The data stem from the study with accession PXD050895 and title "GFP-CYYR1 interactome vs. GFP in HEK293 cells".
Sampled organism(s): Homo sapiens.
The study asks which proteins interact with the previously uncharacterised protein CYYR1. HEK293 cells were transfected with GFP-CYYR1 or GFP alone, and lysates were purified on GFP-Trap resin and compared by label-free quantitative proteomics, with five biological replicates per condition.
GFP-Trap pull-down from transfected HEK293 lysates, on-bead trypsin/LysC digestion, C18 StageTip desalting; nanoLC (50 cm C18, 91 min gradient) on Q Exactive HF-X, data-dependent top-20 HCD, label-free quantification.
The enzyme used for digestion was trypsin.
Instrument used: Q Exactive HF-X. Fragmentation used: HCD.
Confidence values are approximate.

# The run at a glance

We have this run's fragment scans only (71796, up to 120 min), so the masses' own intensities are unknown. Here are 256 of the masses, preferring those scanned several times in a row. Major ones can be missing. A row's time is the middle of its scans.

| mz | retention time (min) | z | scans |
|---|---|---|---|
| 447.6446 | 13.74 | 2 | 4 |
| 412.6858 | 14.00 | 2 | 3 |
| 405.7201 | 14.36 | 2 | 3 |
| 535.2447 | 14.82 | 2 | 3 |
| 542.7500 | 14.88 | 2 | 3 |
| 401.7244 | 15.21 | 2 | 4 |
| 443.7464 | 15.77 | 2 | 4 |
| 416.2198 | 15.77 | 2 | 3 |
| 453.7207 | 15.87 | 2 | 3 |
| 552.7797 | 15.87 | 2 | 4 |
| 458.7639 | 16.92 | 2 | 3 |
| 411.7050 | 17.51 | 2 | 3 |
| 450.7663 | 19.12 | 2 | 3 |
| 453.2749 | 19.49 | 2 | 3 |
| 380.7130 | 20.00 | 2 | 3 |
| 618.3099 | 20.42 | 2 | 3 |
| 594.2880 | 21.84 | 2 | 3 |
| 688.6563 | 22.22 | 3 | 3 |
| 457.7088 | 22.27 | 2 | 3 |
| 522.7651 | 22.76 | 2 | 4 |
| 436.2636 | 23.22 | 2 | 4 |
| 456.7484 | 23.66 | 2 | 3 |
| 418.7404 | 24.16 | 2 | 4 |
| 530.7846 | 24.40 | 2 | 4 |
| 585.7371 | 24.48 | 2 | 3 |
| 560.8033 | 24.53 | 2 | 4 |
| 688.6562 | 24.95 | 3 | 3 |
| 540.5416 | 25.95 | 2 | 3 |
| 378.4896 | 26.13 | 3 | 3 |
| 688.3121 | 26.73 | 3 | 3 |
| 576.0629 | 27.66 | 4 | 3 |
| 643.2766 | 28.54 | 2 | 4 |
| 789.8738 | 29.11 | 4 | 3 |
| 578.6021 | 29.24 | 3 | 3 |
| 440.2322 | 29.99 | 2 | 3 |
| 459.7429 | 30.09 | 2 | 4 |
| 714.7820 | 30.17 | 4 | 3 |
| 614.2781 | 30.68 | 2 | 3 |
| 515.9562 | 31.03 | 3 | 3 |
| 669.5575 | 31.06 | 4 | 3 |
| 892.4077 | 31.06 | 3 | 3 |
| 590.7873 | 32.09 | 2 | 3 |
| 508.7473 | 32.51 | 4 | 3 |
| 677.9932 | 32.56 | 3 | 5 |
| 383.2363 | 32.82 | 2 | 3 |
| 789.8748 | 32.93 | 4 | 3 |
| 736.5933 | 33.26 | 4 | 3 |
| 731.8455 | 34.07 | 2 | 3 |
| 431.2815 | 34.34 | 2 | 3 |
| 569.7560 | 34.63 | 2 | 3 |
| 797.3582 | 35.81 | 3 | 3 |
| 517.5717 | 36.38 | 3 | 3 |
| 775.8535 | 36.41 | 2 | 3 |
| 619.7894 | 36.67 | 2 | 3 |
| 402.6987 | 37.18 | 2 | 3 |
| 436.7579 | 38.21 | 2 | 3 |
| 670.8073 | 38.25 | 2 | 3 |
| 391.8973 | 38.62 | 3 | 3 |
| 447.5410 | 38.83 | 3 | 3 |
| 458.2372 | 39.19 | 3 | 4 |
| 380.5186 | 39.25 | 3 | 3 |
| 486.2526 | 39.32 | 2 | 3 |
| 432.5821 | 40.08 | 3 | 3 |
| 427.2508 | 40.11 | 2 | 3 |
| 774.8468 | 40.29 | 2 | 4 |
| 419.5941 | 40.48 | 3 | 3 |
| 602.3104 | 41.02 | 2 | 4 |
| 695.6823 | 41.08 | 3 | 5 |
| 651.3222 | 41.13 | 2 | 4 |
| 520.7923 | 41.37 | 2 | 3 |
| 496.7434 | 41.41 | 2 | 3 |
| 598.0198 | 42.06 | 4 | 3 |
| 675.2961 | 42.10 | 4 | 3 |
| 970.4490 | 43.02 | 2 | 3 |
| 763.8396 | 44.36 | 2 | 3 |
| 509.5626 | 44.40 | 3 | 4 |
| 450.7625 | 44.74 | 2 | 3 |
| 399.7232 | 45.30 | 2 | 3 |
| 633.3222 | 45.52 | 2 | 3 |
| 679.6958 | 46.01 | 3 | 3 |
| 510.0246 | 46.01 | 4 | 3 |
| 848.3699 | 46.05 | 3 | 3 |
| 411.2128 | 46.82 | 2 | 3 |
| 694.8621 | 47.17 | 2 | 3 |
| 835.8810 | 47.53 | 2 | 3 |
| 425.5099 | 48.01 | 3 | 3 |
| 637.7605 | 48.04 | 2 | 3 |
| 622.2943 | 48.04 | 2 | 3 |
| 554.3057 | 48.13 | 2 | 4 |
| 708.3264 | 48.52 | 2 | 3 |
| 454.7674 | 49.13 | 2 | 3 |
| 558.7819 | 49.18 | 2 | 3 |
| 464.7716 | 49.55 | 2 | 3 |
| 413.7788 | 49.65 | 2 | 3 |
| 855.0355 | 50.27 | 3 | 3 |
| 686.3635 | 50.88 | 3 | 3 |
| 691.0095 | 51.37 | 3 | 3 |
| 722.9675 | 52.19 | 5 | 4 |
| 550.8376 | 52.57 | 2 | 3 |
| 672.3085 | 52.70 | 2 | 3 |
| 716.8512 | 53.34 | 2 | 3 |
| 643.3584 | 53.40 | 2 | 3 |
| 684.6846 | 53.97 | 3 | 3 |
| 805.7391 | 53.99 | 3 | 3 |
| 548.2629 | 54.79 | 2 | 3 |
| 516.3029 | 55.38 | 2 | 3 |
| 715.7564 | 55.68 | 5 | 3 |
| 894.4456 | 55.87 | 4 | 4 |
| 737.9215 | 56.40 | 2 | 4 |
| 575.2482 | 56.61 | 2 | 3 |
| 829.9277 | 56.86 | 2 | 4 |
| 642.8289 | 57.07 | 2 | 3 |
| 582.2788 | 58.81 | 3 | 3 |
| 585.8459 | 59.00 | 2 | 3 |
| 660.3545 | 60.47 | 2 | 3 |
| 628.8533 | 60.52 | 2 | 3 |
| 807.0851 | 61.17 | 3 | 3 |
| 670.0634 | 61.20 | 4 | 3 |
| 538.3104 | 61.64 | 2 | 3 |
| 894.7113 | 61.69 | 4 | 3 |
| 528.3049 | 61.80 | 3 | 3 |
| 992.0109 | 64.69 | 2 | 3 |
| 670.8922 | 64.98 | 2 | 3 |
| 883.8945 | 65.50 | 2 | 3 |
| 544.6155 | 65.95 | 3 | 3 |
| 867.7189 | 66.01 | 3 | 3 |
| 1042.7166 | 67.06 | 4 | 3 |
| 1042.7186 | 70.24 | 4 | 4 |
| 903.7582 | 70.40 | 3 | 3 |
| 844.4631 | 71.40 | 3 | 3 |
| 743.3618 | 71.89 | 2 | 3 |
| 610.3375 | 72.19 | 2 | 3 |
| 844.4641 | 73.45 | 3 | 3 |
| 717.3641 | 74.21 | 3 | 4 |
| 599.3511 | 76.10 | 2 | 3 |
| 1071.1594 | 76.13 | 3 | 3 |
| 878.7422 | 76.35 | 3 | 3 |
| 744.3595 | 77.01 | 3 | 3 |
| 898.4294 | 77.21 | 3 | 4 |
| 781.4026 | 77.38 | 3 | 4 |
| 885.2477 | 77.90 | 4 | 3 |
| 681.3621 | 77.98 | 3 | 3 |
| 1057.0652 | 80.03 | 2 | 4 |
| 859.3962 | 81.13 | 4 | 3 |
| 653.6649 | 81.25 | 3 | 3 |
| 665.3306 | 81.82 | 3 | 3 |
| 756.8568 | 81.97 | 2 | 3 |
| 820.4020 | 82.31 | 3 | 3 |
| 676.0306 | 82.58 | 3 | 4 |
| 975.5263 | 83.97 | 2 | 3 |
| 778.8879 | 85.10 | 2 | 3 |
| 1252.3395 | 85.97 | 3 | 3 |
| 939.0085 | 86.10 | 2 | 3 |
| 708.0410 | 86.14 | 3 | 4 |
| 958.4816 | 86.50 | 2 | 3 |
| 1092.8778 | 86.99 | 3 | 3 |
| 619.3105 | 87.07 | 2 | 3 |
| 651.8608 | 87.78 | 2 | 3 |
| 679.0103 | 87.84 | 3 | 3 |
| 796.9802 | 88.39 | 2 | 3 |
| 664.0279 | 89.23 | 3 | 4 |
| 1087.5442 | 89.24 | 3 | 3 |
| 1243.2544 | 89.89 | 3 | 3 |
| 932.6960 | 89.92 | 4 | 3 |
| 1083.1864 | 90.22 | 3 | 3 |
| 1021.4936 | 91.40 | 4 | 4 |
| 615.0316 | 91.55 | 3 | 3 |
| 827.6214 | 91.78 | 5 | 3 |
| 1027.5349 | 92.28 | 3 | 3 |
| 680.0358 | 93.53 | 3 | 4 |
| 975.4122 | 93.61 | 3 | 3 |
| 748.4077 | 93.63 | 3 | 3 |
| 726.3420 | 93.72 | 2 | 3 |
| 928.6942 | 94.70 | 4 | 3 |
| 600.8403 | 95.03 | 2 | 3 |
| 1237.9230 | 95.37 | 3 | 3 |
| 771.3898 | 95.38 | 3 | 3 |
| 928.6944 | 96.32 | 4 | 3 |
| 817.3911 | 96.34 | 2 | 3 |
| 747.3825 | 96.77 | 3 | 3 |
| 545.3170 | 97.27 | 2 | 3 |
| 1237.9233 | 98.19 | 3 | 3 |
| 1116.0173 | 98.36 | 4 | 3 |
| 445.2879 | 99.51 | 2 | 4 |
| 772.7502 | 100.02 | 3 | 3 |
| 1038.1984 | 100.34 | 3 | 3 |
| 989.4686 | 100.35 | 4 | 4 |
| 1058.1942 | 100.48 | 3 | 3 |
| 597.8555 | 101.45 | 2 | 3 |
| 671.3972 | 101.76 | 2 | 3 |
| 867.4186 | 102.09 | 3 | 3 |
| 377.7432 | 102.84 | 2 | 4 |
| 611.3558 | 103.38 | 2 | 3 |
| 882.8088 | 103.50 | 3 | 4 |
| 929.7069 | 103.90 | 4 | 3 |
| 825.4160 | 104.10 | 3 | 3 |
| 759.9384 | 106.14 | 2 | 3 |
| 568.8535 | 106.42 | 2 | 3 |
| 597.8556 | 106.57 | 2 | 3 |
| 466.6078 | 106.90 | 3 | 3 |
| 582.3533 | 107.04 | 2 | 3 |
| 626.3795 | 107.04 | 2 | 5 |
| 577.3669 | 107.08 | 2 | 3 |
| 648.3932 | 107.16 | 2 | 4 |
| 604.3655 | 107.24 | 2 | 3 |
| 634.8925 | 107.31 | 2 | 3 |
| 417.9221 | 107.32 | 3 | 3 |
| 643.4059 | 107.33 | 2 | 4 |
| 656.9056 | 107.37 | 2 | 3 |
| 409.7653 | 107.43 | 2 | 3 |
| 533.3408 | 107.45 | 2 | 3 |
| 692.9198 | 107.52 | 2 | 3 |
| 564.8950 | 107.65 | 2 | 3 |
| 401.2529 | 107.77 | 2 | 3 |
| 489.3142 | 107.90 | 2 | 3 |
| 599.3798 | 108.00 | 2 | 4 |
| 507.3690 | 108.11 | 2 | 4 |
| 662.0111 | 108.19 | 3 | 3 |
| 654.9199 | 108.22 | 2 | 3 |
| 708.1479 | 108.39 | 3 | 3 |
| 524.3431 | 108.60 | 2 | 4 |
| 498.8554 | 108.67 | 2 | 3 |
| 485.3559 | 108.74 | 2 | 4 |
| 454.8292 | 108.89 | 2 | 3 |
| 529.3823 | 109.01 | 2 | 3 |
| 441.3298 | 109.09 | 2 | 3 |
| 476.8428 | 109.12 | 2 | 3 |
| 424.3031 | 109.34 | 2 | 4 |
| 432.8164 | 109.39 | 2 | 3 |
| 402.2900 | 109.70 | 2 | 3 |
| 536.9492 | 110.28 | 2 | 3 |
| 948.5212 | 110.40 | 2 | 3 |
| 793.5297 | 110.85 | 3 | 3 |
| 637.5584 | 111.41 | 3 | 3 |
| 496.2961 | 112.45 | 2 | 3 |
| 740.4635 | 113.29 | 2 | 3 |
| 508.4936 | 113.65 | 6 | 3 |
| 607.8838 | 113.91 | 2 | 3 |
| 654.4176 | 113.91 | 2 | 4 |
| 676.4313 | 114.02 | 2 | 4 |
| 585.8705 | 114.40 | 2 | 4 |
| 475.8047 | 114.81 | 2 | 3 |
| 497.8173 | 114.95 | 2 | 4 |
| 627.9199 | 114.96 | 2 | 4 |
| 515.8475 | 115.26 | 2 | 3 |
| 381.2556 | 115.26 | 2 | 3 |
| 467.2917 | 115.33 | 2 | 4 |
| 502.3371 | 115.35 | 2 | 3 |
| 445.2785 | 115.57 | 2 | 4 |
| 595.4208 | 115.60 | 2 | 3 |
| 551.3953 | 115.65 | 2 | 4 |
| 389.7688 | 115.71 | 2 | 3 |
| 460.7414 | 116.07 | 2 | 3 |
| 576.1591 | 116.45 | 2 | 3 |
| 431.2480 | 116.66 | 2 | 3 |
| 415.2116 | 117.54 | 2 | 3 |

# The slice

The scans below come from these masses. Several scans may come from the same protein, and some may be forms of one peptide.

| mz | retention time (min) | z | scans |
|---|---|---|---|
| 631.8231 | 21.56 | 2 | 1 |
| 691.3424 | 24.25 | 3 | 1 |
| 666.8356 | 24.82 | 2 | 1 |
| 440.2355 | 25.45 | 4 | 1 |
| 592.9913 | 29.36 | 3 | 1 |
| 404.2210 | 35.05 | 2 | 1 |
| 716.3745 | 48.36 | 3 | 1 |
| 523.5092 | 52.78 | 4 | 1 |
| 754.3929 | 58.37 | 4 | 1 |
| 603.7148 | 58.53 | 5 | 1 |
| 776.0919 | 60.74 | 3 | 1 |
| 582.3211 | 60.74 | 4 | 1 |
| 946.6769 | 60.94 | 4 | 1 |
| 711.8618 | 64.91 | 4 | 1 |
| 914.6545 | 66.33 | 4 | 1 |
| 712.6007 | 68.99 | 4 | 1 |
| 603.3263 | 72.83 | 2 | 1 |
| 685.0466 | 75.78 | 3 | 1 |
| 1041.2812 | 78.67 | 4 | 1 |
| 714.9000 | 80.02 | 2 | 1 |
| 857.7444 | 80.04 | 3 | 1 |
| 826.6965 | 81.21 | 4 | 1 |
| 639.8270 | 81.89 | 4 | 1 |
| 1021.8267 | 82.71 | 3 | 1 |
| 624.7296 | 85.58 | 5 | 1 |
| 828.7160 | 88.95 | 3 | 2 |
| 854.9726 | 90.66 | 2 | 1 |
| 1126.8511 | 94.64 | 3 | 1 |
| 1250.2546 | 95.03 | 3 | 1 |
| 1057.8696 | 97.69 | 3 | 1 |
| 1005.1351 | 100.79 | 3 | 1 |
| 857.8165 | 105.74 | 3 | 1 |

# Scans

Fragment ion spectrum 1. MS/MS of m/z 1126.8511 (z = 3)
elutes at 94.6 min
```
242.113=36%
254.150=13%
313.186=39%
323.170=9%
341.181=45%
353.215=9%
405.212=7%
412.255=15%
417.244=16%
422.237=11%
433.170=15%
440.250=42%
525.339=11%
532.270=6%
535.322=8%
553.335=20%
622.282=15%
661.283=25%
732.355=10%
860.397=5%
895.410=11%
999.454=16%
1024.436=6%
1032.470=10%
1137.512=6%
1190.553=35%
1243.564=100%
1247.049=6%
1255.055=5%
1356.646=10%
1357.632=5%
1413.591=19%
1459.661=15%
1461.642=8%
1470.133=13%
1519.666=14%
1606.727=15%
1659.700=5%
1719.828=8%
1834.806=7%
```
Candidates:
1. SPGVVISDDEPGYDLDLFCIPNHYAEDLER: 99%
From: Hypoxanthine-guanine phosphoribosyltransferase (HPRT1, P00492)
Peak identities: 242.113 is b3+ | 254.150 is int(PGV) | 313.186 is a4+ | 323.170 is b4-H2O+ | 341.181 is b4+ | 353.215 is int(PGVV) | 412.255 is a5+ | 417.244 is y3+ | 422.237 is b5-H2O+ | 433.170 is int(PGYD) | 440.250 is b5+ | 525.339 is a6+ | 532.270 is y4+ | 535.322 is b6-H2O+ | 553.335 is b6+ | 622.282 is y10++ | 661.283 is int(PGYDLD) | 732.355 is y6+ | 860.397 is y14++ | 895.410 is y7+ | 999.454 is b10+ | 1032.470 is y8+ | 1190.553 is y20++ | 1243.564 is y10+ | 1255.055 is y21++ | 1356.646 is y11+ | 1413.591 is y24++ | 1459.661 is y12+ | 1461.642 is y25-NH3++ | 1470.133 is y25++ | 1519.666 is y26++ | 1606.727 is y13+ | 1719.828 is y14+ | 1834.806 is y15+

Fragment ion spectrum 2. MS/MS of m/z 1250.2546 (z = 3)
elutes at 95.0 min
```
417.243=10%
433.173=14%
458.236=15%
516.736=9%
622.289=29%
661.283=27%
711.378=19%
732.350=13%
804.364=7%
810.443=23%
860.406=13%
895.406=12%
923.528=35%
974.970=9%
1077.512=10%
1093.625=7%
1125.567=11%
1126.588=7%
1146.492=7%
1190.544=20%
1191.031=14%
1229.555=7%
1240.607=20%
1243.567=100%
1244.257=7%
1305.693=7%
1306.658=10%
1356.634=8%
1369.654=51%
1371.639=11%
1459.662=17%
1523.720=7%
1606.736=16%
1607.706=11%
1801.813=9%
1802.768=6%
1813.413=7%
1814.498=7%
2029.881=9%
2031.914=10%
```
Against scan 1, the neutral mass is about 370.21 Da heavier. The peaks in common include scan 1's y7+, y10+, y10++, y11+, y12+, y13+, y14++ and y20++. Moved by the same mass: scan 1's b4+ to 711.378 (b7+ here), b5+ to 810.443 (b8+ here), b6+ to 923.528 (b9+ here), b10+ to 1369.654 (b13+ here).
Candidates:
1. [Acetyl]-ATRSPGVVISDDEPGYDLDLFCIPNHYAEDLER: 99%
From: Hypoxanthine-guanine phosphoribosyltransferase (HPRT1, P00492)
Peak identities: 417.243 is y3+ | 433.173 is int(PGYD) | 458.236 is b4+ | 516.736 is y8++ | 622.289 is y10++ | 661.283 is int(PGYDLD) | 711.378 is b7+ | 732.350 is y6+ | 810.443 is b8+ | 860.406 is y14++ | 895.406 is y7+ | 923.528 is b9+ | 1190.544 is y20++ | 1240.607 is b12+ | 1243.567 is y10+ | 1244.257 is parent-H2O+++ | 1356.634 is y11+ | 1369.654 is b13+ | 1459.662 is y12+ | 1523.720 is b15+ | 1606.736 is y13+ | 1801.813 is b17+

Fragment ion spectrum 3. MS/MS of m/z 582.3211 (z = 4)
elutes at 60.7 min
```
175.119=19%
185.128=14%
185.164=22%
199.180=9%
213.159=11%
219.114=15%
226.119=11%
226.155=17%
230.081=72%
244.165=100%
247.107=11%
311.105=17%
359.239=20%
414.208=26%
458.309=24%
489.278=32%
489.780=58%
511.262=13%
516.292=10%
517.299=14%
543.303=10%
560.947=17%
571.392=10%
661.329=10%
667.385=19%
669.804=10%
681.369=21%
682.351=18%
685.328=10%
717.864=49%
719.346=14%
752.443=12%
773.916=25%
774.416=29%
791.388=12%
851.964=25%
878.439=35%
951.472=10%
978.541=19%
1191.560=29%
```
Candidates:
1. RAGEPLGVTFRVENNDLVIAR: 90%
From: Protein PALS2 (PALS2, Q9NZW5)
Peak identities: 175.119 is y1+ | 359.239 is y3+ | 414.208 is b4+ | 458.309 is y4+ | 511.262 is b5+ | 571.392 is y5+ | 681.369 is b7+ | 773.916 is y13++ | 774.416 is y13++ 13C | 851.964 is y15++ | 878.439 is b16++

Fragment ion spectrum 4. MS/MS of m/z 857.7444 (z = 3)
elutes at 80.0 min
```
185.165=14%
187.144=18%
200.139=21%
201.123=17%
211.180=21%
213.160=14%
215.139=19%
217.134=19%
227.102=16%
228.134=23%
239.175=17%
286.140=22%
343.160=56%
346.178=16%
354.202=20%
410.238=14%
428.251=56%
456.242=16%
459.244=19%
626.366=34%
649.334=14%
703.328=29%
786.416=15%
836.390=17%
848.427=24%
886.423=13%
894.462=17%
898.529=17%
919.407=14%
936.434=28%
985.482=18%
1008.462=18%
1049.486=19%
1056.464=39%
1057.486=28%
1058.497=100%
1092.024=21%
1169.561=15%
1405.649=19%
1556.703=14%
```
Candidates:
1. GLDGIPFTVDATSQIHCIEDFHR: 99%
From: Thyroid receptor-interacting protein 6 (TRIP6, Q15654)
Peak identities: 201.123 is int(TV) | 286.140 is b3+ | 343.160 is b4+ | 346.178 is int(PFT) | 428.251 is a5+ | 456.242 is b5+ | 459.244 is y3+ | 836.390 is y14++ | 919.407 is y7+ | 936.434 is y16++ | 1049.486 is y18-H2O++ | 1056.464 is y8+ | 1058.497 is y18++ | 1169.561 is y9+ | 1556.703 is y13+

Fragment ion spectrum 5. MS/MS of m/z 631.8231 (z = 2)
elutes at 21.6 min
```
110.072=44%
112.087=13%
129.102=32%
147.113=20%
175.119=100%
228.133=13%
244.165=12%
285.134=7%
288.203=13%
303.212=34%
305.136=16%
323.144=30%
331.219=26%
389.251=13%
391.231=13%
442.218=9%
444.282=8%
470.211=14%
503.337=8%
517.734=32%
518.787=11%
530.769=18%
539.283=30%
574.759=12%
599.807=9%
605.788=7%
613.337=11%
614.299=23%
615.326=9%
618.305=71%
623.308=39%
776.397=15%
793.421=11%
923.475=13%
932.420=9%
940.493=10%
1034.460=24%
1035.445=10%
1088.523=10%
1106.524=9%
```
Candidates:
1. GQHFYAVERR: 99%
From: Thyroid receptor-interacting protein 6 (TRIP6, Q15654)
Peak identities: 110.072 is immonium H | 112.087 is immonium R-NH3 | 175.119 is y1+ | 285.134 is int(HF) | 305.136 is b3-H2O+ | 323.144 is b3+ | 331.219 is y2+ | 442.218 is a4+ | 470.211 is b4+ | 530.769 is y8-NH3++ | 539.283 is y8++ | 613.337 is y5-NH3+ | 623.308 is parent-NH3++ | 776.397 is y6-NH3+ | 793.421 is y6+ | 923.475 is y7-NH3+ | 932.420 is b8+ | 940.493 is y7+ | 1088.523 is b9+

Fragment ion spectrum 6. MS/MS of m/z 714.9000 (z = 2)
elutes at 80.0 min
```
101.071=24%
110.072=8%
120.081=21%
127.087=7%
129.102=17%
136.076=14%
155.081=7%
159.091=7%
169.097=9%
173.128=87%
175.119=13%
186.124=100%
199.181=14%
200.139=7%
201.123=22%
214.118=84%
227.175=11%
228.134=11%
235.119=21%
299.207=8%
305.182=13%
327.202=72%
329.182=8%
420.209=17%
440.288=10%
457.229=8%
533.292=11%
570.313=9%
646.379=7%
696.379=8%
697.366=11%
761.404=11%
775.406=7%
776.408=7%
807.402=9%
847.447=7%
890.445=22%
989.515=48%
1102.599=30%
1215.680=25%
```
Candidates:
1. NVLIVEDIIDTGK: 99%
From: Hypoxanthine-guanine phosphoribosyltransferase (HPRT1, P00492)
Peak identities: 129.102 is y1-H2O+ | 186.124 is a2+ | 199.181 is int(LI-CO) | 214.118 is b2+ | 227.175 is int(LI) | 299.207 is a3+ | 305.182 is y3+ | 327.202 is b3+ | 420.209 is y4+ | 440.288 is b4+ | 457.229 is int(IVED) | 533.292 is y5+ | 646.379 is y6+ | 761.404 is y7+ | 890.445 is y8+ | 989.515 is y9+ | 1102.599 is y10+ | 1215.680 is y11+

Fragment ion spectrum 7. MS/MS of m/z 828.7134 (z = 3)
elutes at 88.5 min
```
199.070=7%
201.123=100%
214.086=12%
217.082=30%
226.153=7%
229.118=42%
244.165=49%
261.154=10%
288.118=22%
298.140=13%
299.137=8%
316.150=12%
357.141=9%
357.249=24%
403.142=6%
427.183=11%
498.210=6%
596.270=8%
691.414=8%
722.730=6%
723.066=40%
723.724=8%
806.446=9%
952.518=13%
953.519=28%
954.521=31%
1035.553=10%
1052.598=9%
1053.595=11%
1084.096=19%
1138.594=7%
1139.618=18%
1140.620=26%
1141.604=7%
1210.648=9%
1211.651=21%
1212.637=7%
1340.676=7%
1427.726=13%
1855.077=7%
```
Candidates:
1. DIDFLKEEEHDCFLEEIMTK: 60%
From: Inosine-5'-monophosphate dehydrogenase 2 (IMPDH2, P12268), if the peptide is right
Peak identities: 201.123 is a2+ | 229.118 is b2+ | 316.150 is a3+

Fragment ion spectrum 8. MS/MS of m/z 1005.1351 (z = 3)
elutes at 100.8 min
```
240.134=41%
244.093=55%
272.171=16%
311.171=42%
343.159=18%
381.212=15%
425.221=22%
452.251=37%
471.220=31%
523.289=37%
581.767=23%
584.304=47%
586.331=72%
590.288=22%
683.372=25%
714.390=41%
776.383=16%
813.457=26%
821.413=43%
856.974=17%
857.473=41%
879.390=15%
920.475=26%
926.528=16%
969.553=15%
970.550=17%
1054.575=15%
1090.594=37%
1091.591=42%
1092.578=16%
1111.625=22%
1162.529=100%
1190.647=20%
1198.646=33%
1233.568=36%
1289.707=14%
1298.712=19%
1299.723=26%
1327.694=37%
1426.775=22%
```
Candidates:
1. [Acetyl]-AVPAAAMGPSALGQSGPGSMAPWCSVSSGPSR: 90%
From: THO complex subunit 3 (THOC3, Q96J01)
Peak identities: 240.134 is int(PAA) | 311.171 is int(PAAA) | 381.212 is b4+ | 452.251 is b5+ | 523.289 is b6+ | 581.767 is y11++ | 590.288 is y6+ | 776.383 is y8+ | 879.390 is y9+ | 1162.529 is y11+ | 1233.568 is y12+

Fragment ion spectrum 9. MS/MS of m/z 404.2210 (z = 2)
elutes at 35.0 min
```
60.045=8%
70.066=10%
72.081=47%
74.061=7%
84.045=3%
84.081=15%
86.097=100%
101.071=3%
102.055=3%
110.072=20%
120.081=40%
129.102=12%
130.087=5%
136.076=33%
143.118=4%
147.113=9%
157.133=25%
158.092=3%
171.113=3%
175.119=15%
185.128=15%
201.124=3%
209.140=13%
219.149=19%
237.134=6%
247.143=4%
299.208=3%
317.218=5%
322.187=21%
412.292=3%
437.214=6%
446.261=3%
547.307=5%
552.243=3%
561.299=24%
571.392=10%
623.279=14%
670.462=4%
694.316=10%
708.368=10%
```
Candidates:
1. VFGSLER: 85%
From: Maternal embryonic leucine zipper kinase (MELK, Q14680)
Peak identities: 60.045 is immonium S | 72.081 is immonium V | 84.045 is immonium E-H2O | 86.097 is immonium L/I | 102.055 is immonium E | 120.081 is immonium F | 158.092 is y1-NH3+ | 175.119 is y1+ | 201.124 is int(SL) | 219.149 is a2+ | 247.143 is b2+ | 561.299 is y5+ | 708.368 is y6+
Looks chimeric with: KAVISYTEGLK/3 at m/z 403.57, with 147.113 is y1+ | 299.208 is b3+ | 317.218 is y3+ | 412.292 is b4+ | 446.261 is y4+ | 547.307 is y5+

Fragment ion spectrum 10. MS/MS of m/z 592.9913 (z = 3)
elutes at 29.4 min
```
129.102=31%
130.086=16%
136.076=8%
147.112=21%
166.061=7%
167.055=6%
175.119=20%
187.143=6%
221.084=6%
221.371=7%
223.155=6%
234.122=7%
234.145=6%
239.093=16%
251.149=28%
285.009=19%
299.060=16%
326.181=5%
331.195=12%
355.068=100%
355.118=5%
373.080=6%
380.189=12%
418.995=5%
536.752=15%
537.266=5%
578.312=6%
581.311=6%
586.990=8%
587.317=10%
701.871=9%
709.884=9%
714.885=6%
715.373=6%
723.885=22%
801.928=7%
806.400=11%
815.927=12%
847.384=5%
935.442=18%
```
Candidates:
1. REILTTPNRYTTPSK: 60%
From: Maternal embryonic leucine zipper kinase (MELK, Q14680), if the peptide is right
Peak identities: 129.102 is y1-H2O+ | 130.086 is y1-NH3+ | 136.076 is immonium Y | 147.112 is y1+ | 234.145 is y2+ | 331.195 is y3+ | 586.990 is parent-H2O+++ | 587.317 is parent-NH3+++ | 714.885 is b12-H2O++ | 715.373 is b12-NH3++ | 723.885 is b12++ | 801.928 is y14-H2O++ | 815.927 is b14++

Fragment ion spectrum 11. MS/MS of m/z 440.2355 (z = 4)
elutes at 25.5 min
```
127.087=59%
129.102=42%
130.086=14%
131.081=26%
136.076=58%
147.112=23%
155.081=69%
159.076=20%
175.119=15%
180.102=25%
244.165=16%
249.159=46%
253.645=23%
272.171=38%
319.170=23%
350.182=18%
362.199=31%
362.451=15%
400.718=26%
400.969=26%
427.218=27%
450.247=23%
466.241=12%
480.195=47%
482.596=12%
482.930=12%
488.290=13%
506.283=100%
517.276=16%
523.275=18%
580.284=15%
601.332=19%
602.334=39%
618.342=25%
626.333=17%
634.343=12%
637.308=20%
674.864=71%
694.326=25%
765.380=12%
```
Candidates:
1. GTPGPPPAHGAALQPHPR: 90%
From: Thyroid receptor-interacting protein 6 (TRIP6, Q15654)
Peak identities: 131.081 is a2+ | 159.076 is b2+ | 175.119 is y1+ | 253.645 is y4++ | 272.171 is y2+ | 400.718 is y16++++ | 400.969 is y16++++ 13C | 450.247 is y13+++ | 482.596 is y14+++ | 482.930 is y14+++ 13C | 506.283 is y4+ | 517.276 is int(PGPPPA) | 626.333 is y12++ | 634.343 is y5+ | 674.864 is y13++

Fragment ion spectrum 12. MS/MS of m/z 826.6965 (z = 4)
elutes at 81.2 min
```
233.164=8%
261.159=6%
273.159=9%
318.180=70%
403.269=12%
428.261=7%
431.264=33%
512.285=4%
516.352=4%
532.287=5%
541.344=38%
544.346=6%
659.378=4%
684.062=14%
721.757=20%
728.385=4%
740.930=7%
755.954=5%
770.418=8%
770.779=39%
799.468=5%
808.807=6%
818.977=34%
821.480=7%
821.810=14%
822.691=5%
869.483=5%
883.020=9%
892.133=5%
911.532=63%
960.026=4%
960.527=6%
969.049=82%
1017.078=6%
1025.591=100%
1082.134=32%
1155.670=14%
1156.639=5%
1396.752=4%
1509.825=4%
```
Candidates:
1. [Gln->pyro-Glu]-QGLLHVGDIIKEVNGHEVGNNPKELQELLK: 60%
From: Protein PALS2 (PALS2, Q9NZW5), if the peptide is right
Peak identities: 532.287 is b5+ | 770.418 is b15-NH3++ | 892.133 is b25+++

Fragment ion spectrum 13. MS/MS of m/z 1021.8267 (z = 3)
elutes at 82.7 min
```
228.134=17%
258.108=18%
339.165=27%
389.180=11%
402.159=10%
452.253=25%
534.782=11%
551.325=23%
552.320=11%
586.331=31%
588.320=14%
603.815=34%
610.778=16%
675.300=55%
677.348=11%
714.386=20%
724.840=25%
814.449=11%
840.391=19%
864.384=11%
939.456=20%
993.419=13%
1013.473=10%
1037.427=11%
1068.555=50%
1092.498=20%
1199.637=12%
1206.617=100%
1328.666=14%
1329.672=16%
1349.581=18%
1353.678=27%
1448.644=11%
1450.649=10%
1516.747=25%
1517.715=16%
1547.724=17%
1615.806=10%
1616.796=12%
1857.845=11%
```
Candidates:
1. NSDRLYDEVQEVVYFPAVVHDNLGER: 99%
From: Secernin-3 (SCRN3, Q0VDG4)
Peak identities: 228.134 is int(VQ) | 258.108 is int(QE) | 588.320 is y5+ | 603.815 is y11++ | 610.778 is b10++ | 675.300 is b11++ | 677.348 is y12++ | 724.840 is b12++ | 840.391 is y7+ | 864.384 is b7+ | 939.456 is y8+ | 993.419 is b8+ | 1013.473 is b17++ | 1092.498 is b9+ | 1206.617 is y11+ | 1349.581 is b11+ | 1353.678 is y12+ | 1448.644 is b12+ | 1516.747 is y13+ | 1547.724 is b13+ | 1615.806 is y14+ | 1616.796 is y14+ 13C | 1857.845 is b15+

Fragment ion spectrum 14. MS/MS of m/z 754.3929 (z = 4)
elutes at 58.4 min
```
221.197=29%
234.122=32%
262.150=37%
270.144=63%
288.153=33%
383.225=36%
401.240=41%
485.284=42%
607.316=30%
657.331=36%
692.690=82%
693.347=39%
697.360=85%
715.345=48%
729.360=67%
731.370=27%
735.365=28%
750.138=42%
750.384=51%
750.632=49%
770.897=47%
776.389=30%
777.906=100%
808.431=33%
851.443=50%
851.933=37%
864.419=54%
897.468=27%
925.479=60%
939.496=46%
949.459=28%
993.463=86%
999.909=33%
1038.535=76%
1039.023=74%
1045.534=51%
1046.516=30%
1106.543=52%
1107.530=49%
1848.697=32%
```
Candidates: unassigned

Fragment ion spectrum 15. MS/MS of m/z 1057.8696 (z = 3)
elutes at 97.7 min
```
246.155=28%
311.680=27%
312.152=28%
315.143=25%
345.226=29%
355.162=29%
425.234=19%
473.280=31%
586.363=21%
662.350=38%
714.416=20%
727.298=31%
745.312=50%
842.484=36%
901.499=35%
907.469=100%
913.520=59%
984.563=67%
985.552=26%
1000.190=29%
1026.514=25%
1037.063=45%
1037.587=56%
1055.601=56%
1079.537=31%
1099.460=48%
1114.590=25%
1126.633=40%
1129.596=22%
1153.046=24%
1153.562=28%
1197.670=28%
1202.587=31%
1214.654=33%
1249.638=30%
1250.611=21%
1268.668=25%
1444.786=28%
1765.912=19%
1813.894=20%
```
Candidates:
1. AEWQTEPQEPPIPESLAAAAAAAQQLQVAR: 90%
From: Zinc finger C4H2 domain-containing protein (ZC4H2, Q9NQZ6)
Peak identities: 246.155 is y2+ | 315.143 is int(WQ) | 345.226 is y3+ | 355.162 is int(EPQ) | 473.280 is y4+ | 586.363 is y5+ | 662.350 is int(PQEPPI) | 714.416 is y6+ | 727.298 is b6-H2O+ | 745.312 is b6+ | 842.484 is y7+ | 913.520 is y8+ | 984.563 is y9+ | 1037.063 is y21++ | 1055.601 is y10+ | 1099.460 is b9+ | 1126.633 is y11+ | 1197.670 is y12+

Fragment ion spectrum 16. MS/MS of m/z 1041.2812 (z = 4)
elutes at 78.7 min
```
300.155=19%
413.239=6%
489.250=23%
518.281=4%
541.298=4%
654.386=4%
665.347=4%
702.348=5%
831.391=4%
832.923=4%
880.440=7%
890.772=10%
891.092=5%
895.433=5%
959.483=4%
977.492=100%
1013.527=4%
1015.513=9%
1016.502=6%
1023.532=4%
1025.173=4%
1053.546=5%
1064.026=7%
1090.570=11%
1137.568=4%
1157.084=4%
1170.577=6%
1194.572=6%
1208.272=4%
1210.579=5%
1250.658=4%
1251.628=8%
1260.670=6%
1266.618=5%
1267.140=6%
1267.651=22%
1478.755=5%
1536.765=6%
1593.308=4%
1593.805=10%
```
Candidates:
1. GEILQIVNREDPNWWQASHVKEGGSAGLIPSQFLEEK: 90%
From: Protein PALS2 (PALS2, Q9NZW5)
Peak identities: 300.155 is b3+ | 413.239 is b4+ | 489.250 is y8++ | 518.281 is y4+ | 541.298 is b5+ | 654.386 is b6+ | 665.347 is y5+ | 702.348 is int(PSQFLE) | 832.923 is b14++ | 880.440 is y7+ | 959.483 is y8-H2O+ | 977.492 is y8+ | 1013.527 is y19++ | 1016.502 is b17-H2O++ | 1090.570 is y9+ | 1260.670 is y11+ | 1267.651 is b11+ | 1478.755 is b13+ | 1536.765 is b28++ | 1593.308 is b29++ | 1593.805 is b29++ 13C

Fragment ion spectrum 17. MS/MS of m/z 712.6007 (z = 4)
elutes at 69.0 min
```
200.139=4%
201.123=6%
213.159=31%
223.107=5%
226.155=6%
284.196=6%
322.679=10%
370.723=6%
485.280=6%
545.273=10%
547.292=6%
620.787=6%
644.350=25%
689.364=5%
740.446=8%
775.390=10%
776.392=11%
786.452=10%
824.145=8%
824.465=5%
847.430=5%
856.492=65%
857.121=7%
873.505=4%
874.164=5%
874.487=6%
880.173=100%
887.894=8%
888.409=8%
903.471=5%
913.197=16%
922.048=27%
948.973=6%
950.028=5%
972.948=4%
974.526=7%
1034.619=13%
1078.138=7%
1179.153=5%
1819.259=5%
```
Candidates:
1. NAEFDRHEIQIYEEVAKMPPFQR: 90%
From: Protein PALS2 (PALS2, Q9NZW5)
Peak identities: 322.679 is y5++ | 547.292 is y4+ | 620.787 is b10++ | 644.350 is y5+ | 775.390 is y6+ | 887.894 is b14++ | 903.471 is y7+ | 972.948 is b16++ | 974.526 is y8+

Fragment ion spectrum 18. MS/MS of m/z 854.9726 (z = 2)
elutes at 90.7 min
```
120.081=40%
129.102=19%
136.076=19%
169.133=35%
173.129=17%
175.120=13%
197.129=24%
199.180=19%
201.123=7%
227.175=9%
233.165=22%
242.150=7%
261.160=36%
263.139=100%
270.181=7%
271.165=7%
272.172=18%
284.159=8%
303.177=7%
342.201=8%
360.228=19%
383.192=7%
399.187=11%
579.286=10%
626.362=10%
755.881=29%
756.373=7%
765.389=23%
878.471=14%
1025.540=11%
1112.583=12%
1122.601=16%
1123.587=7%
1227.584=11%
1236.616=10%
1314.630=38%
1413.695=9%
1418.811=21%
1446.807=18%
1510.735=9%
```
Candidates:
1. FIVLNPTRFGTTVPF: 90%
From: Protein PALS2 (PALS2, Q9NZW5)
Peak identities: 120.081 is immonium F | 233.165 is a2+ | 261.160 is b2+ | 263.139 is y2+ | 360.228 is b3+ | 1025.540 is y9+ | 1122.601 is y10+ | 1418.811 is a13+ | 1446.807 is b13+

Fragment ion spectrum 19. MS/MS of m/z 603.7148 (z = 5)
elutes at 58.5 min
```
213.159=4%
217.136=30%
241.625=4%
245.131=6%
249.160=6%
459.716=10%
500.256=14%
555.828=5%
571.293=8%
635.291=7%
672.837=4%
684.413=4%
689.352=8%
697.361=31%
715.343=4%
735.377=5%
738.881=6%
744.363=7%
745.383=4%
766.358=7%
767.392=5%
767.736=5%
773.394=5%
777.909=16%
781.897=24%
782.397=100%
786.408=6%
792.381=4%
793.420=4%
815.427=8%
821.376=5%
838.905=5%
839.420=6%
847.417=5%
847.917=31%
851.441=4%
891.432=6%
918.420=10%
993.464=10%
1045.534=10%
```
Candidates:
1. RGASQASGPLPGPHFPLPGR[Methyl]GEVWGPGYR: 30%
From: Thyroid receptor-interacting protein 6 (TRIP6, Q15654), if the peptide is right
Peak identities: 241.625 is b5-H2O++ | 500.256 is b5+ | 571.293 is b6+ | 672.837 is y12++ | 697.361 is y19+++ | 715.343 is b8+ | 767.392 is y21+++ | 777.909 is y14++ | 786.408 is y22+++ | 815.427 is y23+++ | 851.441 is y15++ | 1045.534 is y19++

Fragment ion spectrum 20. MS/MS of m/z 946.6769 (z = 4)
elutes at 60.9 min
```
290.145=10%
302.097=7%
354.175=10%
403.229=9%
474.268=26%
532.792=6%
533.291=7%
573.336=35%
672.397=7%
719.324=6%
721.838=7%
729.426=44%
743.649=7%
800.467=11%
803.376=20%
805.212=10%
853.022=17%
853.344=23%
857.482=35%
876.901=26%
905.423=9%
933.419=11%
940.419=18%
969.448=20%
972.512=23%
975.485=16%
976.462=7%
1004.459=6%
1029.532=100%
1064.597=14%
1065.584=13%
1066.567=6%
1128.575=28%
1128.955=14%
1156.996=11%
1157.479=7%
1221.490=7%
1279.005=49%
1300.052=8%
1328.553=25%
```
Candidates:
1. KLVHDM[Oxidation]NHPPS[Dehydrated]GEYFGQCGGCGEDVVGDGAGVVALDR: 10%
2. KLVHD[Dehydrated]M[Oxidation]NHPPSGEYFGQCGGCGEDVVGDGAGVVALDR: 5%
3. KLVHDM[Oxidation]NHPPSGE[Dehydrated]YFGQCGGCGEDVVGDGAGVVALDR: 5%
4. KLVHDM[Oxidation]NHPPSGEYFGQCGGCGE[Dehydrated]DVVGDGAGVVALDR: 5%
Same sequence; the site is what is uncertain.
From: Thyroid receptor-interacting protein 6 (TRIP6, Q15654), if the peptide is right
Peak identities under the best match: 290.145 is y2+ | 302.097 is int(GED) | 403.229 is y3+ | 474.268 is y4+ | 573.336 is y5+ | 672.397 is y6+ | 729.426 is y7+ | 800.467 is y8+ | 853.022 is b24+++ | 857.482 is y9+ | 972.512 is y10+ | 1029.532 is y11+ | 1156.996 is b22++ | 1221.490 is b23++ | 1279.005 is b24++ | 1300.052 is y27++ | 1328.553 is b25++

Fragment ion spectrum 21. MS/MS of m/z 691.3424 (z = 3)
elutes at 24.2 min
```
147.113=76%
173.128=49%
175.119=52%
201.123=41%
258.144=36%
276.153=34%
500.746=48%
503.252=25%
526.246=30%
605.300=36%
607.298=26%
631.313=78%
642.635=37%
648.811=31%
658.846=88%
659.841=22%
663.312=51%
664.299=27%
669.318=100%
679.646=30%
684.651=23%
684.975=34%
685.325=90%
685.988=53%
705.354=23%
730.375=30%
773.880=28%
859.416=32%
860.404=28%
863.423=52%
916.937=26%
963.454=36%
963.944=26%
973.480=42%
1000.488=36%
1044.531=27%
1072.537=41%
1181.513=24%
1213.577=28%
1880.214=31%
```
Candidates:
1. RTSSAQVEGGVHSLHSYEK: 99%
From: Inosine-5'-monophosphate dehydrogenase 2 (IMPDH2, P12268)
Peak identities: 147.113 is y1+ | 173.128 is int(SL-CO) | 201.123 is int(SL) | 258.144 is y2-H2O+ | 276.153 is y2+ | 500.746 is y8++ | 503.252 is b5+ | 526.246 is y4+ | 605.300 is b12++ | 607.298 is y11++ | 631.313 is b6+ | 648.811 is b13++ | 663.312 is y5+ | 685.325 is parent-H2O+++ | 705.354 is b14++ | 730.375 is b7+ | 773.880 is b15++ | 859.416 is b8+ | 863.423 is y7+ | 963.454 is b18++ | 973.480 is b10+ | 1000.488 is y8+ | 1044.531 is a11+ | 1072.537 is b11+ | 1213.577 is y11+

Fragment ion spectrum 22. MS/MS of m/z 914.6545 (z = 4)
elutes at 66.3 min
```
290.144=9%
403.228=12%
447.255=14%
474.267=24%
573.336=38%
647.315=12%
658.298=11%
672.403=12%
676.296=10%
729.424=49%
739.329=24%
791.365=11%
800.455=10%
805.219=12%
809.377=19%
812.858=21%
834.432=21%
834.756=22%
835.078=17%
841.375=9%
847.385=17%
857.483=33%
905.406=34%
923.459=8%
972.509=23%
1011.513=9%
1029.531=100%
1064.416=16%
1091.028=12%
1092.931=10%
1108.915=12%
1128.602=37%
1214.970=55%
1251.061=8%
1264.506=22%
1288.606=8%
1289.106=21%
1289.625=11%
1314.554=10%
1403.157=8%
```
Candidates:
1. LVHD[Dehydrated]M[Oxidation]NHPPSGEYFGQCGGCGEDVVGDGAGVVALDR: 10%
2. LVHDM[Oxidation]NHPPS[Dehydrated]GEYFGQCGGCGEDVVGDGAGVVALDR: 10%
3. LVHDM[Oxidation]NHPPSGE[Dehydrated]YFGQCGGCGEDVVGDGAGVVALDR: 10%
Same sequence; the site is what is uncertain.
From: Thyroid receptor-interacting protein 6 (TRIP6, Q15654), if the peptide is right
Peak identities under the best match: 290.144 is y2+ | 403.228 is y3+ | 474.267 is y4+ | 573.336 is y5+ | 672.403 is y6+ | 729.424 is y7+ | 800.455 is y8+ | 857.483 is y9+ | 972.509 is y10+ | 1011.513 is y11-H2O+ | 1029.531 is y11+ | 1064.416 is b20++ | 1092.931 is b21++ | 1128.602 is y12+ | 1214.970 is b23++ | 1264.506 is b24++

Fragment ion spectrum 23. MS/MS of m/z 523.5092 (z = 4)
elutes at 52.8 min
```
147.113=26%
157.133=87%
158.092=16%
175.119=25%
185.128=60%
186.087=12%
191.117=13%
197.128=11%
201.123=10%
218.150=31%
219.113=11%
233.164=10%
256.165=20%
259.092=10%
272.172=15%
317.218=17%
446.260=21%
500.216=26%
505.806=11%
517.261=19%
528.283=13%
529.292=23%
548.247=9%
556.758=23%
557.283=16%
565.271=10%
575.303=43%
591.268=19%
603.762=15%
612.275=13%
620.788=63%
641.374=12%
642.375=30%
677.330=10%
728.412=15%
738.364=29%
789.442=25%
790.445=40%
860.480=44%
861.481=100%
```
Candidates:
1. NAEFDRHEIQIYEEVAK: 99%
From: Protein PALS2 (PALS2, Q9NZW5)
Peak identities: 147.113 is y1+ | 158.092 is a2+ | 186.087 is b2+ | 201.123 is y2-NH3+ | 218.150 is y2+ | 317.218 is y3+ | 446.260 is y4+ | 500.216 is b8++ | 548.247 is b9-NH3++ | 556.758 is b9++ | 575.303 is y5+ | 612.275 is b10-NH3++ | 620.788 is b10++ | 677.330 is b11++ | 738.364 is y6+

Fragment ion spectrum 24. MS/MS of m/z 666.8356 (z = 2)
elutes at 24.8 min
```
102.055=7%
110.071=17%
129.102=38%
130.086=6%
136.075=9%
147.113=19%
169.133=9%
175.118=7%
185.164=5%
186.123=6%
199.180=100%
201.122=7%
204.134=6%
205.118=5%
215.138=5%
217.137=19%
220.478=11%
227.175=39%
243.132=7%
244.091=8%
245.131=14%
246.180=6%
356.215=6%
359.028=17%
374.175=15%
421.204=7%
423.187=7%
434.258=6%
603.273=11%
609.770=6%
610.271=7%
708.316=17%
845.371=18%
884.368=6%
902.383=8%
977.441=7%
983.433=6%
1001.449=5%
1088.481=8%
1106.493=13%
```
Candidates:
1. IIENGENEKTVS: 90%
From: Oligoribonuclease, mitochondrial (REXO2, Q9Y3B8)
Peak identities: 102.055 is immonium E | 199.180 is a2+ | 205.118 is y2+ | 227.175 is b2+ | 356.215 is b3+ | 434.258 is y4+ | 977.441 is y9+ | 1088.481 is y10-H2O+ | 1106.493 is y10+

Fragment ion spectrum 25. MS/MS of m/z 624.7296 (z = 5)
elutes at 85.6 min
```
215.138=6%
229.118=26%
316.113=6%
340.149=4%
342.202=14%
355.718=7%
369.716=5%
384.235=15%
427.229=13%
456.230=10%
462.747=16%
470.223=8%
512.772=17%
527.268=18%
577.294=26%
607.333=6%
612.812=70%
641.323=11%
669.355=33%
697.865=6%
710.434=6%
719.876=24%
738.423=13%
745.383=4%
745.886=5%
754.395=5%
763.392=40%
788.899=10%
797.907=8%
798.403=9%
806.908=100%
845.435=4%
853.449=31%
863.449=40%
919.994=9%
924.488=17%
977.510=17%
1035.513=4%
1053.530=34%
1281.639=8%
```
Candidates:
1. GGLRPGSLDAEIDLLSSTLAELNGGRGHASR: 99%
From: Thyroid receptor-interacting protein 6 (TRIP6, Q15654)
Peak identities: 215.138 is int(TL) | 229.118 is int(LD) | 316.113 is int(DAE) | 342.202 is int(IDL) | 369.716 is b8++ | 384.235 is b4+ | 427.229 is b9++ | 456.230 is y9++ | 462.747 is b10++ | 470.223 is int(PGSLD) | 512.772 is y10++ | 527.268 is y5+ | 577.294 is y11++ | 607.333 is b7-H2O+ | 612.812 is y12++ | 641.323 is b13++ | 669.355 is y13++ | 697.865 is b14++ | 719.876 is y14++ | 738.423 is b8+ | 763.392 is y15++ | 797.907 is y16-H2O++ | 798.403 is y16-NH3++ | 806.908 is y16++ | 853.449 is b9+ | 863.449 is y17++ | 919.994 is y18++ | 924.488 is b10+ | 977.510 is y19++ | 1035.513 is b11-H2O+ | 1053.530 is b11+ | 1281.639 is b13+

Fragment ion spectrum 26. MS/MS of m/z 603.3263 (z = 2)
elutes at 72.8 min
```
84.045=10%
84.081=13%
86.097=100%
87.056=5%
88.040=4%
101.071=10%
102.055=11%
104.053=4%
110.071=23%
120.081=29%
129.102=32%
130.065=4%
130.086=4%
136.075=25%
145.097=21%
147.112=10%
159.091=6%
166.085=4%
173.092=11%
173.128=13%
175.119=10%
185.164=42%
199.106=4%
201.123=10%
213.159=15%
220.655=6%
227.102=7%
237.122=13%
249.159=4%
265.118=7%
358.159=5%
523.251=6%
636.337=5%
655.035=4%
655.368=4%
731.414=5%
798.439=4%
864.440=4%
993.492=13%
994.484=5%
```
Candidates:
1. LVEDILSSCKV: 90%
From: Maternal embryonic leucine zipper kinase (MELK, Q14680)
Peak identities: 84.045 is immonium E-H2O | 84.081 is immonium K-NH3 | 86.097 is immonium L/I | 88.040 is immonium D | 102.055 is immonium E | 185.164 is a2+ | 213.159 is b2+ | 358.159 is int(EDI) | 523.251 is y5+ | 636.337 is y6+ | 731.414 is y7-H2O+ | 864.440 is y8+ | 993.492 is y9+

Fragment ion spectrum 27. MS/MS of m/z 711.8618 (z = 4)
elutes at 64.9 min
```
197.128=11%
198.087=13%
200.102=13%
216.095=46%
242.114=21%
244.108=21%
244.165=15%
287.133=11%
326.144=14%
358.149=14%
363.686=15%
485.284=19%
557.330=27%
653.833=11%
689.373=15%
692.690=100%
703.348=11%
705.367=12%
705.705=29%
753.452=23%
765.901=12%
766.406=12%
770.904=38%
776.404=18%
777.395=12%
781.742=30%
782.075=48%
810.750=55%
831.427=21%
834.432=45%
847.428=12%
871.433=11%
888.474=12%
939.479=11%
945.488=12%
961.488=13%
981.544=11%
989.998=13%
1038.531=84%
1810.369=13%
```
Candidates:
1. GASQASGPLPGPHFPLPGRGEVWGPGYR: 90%
From: Thyroid receptor-interacting protein 6 (TRIP6, Q15654)
Peak identities: 198.087 is b3-H2O+ | 200.102 is int(QA) | 216.095 is b3+ | 242.114 is int(SGP) | 244.108 is int(WG) | 287.133 is int(ASQ) | 326.144 is b4-H2O+ | 689.373 is int(PHFPLP) | 692.690 is y19+++ | 770.904 is y14++ | 781.742 is y22+++ | 782.075 is y22+++ 13C | 810.750 is y23+++ | 834.432 is y7+ | 961.488 is y17++ | 989.998 is y18++ | 1038.531 is y19++

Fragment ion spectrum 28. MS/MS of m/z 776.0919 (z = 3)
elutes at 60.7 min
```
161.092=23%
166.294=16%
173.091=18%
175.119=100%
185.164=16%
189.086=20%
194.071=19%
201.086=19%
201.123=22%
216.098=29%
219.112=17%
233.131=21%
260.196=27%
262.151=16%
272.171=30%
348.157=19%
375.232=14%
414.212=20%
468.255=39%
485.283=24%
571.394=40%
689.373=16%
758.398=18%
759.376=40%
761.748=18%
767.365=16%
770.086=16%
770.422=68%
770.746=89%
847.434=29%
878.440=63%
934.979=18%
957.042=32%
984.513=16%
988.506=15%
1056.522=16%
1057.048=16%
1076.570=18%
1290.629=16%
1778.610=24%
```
The same neutral mass as scan 3, at another charge and at about the same time. Shared peaks include that scan's b4+, b16++, y1+ and y5+.
Candidates:
1. RAGEPLGVTFRVENNDLVIAR: 90%
From: Protein PALS2 (PALS2, Q9NZW5)
Peak identities: 175.119 is y1+ | 414.212 is b4+ | 571.394 is y5+ | 770.086 is parent-H2O+++ | 770.422 is parent-NH3+++ | 878.440 is b16++ | 934.979 is b17++ | 957.042 is y17++ | 984.513 is b18++ | 1076.570 is b20++

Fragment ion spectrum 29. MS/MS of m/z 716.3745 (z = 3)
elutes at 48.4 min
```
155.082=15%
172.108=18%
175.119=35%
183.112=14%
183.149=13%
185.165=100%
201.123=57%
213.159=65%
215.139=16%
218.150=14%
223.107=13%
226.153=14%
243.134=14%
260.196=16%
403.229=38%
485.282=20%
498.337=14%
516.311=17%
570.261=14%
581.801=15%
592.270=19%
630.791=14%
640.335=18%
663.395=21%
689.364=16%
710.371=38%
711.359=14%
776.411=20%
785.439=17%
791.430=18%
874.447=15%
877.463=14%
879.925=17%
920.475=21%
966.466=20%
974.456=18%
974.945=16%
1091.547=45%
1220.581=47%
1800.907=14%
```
Candidates:
1. EVNGHEVGNNPKELQELLK: 60%
From: Protein PALS2 (PALS2, Q9NZW5), if the peptide is right
Peak identities: 201.123 is a2+ | 260.196 is y2+ | 640.335 is y17+++ | 710.371 is parent-H2O+++

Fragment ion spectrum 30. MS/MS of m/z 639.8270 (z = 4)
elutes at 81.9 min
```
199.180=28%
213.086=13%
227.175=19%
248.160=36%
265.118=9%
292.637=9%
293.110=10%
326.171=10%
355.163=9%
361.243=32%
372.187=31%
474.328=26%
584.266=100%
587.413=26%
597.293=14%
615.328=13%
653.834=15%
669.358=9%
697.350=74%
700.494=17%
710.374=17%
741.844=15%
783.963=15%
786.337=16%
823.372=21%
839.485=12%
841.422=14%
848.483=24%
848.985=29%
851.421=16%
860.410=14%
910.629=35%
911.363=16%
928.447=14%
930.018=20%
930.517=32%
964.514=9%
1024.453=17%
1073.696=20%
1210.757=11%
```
Candidates:
1. AYNHYFDLIIINDNLDKAFEK: 90%
From: Protein PALS2 (PALS2, Q9NZW5)
Peak identities: 597.293 is y10++ | 653.834 is y11++ | 710.374 is y12++ | 911.363 is b7+ | 964.514 is y8+ | 1024.453 is b8+

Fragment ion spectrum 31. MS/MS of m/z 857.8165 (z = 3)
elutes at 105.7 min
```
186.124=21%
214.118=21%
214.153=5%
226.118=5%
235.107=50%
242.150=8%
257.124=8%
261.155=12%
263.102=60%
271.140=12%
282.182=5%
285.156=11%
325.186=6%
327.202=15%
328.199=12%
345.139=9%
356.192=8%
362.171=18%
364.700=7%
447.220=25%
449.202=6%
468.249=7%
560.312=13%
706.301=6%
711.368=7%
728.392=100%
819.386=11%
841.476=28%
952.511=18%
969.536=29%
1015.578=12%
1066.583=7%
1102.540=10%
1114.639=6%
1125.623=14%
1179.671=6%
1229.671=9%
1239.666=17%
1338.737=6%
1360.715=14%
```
Candidates:
1. NVLIVEDIIDTGKTMQTLLSLVR: 60%
From: Hypoxanthine-guanine phosphoribosyltransferase (HPRT1, P00492), if the peptide is right
Peak identities: 186.124 is a2+ | 214.118 is b2+ | 327.202 is b3+ | 1066.583 is y19++ | 1179.671 is y21++

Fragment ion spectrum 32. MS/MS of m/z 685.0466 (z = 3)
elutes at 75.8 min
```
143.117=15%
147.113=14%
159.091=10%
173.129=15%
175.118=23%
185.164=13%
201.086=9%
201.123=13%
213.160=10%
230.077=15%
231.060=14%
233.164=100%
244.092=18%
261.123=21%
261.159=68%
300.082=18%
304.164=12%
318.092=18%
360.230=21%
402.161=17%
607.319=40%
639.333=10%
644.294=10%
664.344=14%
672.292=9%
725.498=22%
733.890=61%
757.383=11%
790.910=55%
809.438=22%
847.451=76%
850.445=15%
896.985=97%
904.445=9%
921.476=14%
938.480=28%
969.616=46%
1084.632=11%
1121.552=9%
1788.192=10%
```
Against scan 18, the neutral mass is about 344.19 Da heavier. The peaks in common include that scan's b2+ and b3+. Shifted by that mass: scan 18's y2+ to 607.319 (y5+ here).
Candidates:
1. FIVLNPTRFGTTVPFTSR: 90%
From: Protein PALS2 (PALS2, Q9NZW5)
Peak identities: 173.129 is int(TV-CO) | 175.118 is y1+ | 185.164 is int(IV-CO) | 201.123 is int(TV) | 213.160 is int(IV) | 233.164 is a2+ | 261.159 is b2+ | 304.164 is y5++ | 360.230 is b3+ | 607.319 is y5+ | 733.890 is y13++ | 790.910 is y14++ | 847.451 is y15++ | 896.985 is y16++

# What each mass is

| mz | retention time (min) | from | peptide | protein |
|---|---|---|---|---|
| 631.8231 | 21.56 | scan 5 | GQHFYAVERR | TRIP6 |
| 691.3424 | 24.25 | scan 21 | RTSSAQVEGGVHSLHSYEK | IMPDH2 |
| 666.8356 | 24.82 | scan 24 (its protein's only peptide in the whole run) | IIENGENEKTVS | REXO2 (rests on one peptide) |
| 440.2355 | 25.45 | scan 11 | GTPGPPPAHGAALQPHPR | TRIP6 |
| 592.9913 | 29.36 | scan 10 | REILTTPNRYTTPSK (uncertain) | MELK, if the peptide is right |
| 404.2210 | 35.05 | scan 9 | VFGSLER | MELK |
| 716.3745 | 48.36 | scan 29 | EVNGHEVGNNPKELQELLK (uncertain) | PALS2, if the peptide is right |
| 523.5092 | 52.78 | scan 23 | NAEFDRHEIQIYEEVAK | PALS2 |
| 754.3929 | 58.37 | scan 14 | no label | - |
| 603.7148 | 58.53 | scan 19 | RGASQASGPLPGPHFPLPGR[Methyl]GEVWGPGYR (only a guess) | TRIP6, if the peptide is right |
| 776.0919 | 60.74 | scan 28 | RAGEPLGVTFRVENNDLVIAR | PALS2 |
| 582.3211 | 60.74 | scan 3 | RAGEPLGVTFRVENNDLVIAR | PALS2 |
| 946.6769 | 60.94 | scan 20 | KLVHDM[Oxidation]NHPPS[Dehydrated]GEYFGQCGGCGEDVVGDGAGVVALDR (only a guess) | TRIP6, if the peptide is right |
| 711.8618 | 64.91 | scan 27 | GASQASGPLPGPHFPLPGRGEVWGPGYR | TRIP6 |
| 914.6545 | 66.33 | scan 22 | LVHD[Dehydrated]M[Oxidation]NHPPSGEYFGQCGGCGEDVVGDGAGVVALDR (only a guess) | TRIP6, if the peptide is right |
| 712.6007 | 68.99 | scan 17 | NAEFDRHEIQIYEEVAKMPPFQR | PALS2 |
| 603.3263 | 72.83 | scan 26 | LVEDILSSCKV | MELK |
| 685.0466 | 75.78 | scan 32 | FIVLNPTRFGTTVPFTSR | PALS2 |
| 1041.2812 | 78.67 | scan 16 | GEILQIVNREDPNWWQASHVKEGGSAGLIPSQFLEEK | PALS2 |
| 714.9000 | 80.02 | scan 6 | NVLIVEDIIDTGK | HPRT1 |
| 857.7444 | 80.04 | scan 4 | GLDGIPFTVDATSQIHCIEDFHR | TRIP6 |
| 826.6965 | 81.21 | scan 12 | [Gln->pyro-Glu]-QGLLHVGDIIKEVNGHEVGNNPKELQELLK (uncertain) | PALS2, if the peptide is right |
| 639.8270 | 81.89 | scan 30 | AYNHYFDLIIINDNLDKAFEK | PALS2 |
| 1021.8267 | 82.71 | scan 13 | NSDRLYDEVQEVVYFPAVVHDNLGER | SCRN3 |
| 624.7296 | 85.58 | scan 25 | GGLRPGSLDAEIDLLSSTLAELNGGRGHASR | TRIP6 |
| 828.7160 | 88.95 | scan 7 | DIDFLKEEEHDCFLEEIMTK (uncertain) | IMPDH2, if the peptide is right |
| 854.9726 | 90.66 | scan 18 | FIVLNPTRFGTTVPF | PALS2 |
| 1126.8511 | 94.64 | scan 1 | SPGVVISDDEPGYDLDLFCIPNHYAEDLER | HPRT1 |
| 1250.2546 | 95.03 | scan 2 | [Acetyl]-ATRSPGVVISDDEPGYDLDLFCIPNHYAEDLER | HPRT1 |
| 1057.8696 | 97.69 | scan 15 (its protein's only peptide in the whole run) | AEWQTEPQEPPIPESLAAAAAAAQQLQVAR | ZC4H2 (rests on one peptide) |
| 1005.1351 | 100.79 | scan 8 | [Acetyl]-AVPAAAMGPSALGQSGPGSMAPWCSVSSGPSR | THOC3 |
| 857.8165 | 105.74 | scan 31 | NVLIVEDIIDTGKTMQTLLSLVR (uncertain) | HPRT1, if the peptide is right |

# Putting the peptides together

- Scans 1, 2 and 6: 3 peptides of Hypoxanthine-guanine phosphoribosyltransferase (HPRT1, P00492). These scans cover residues 2-34 and 129-141 of its 218 residues. Scan 31 may belong here too.
- Scans 3, 16, 17, 18, 23, 28, 30 and 32: 7 peptides of Protein PALS2 (PALS2, Q9NZW5). These scans cover residues 136-156, 246-282, 316-338, 358-375 and 499-519 of its 540 residues. Scans 12 and 29 may belong here too.
- Scans 4, 5, 11, 25 and 27: 5 peptides of Thyroid receptor-interacting protein 6 (TRIP6, Q15654). These scans cover residues 26-43, 86-116, 187-214, 316-325 and 371-393 of its 476 residues. Scans 19, 20 and 22 may belong here too.
- Scans 9 and 26: 2 peptides of Maternal embryonic leucine zipper kinase (MELK, Q14680). These scans cover residues 526-532 and 641-651 of its 651 residues. Scan 10 may belong here too.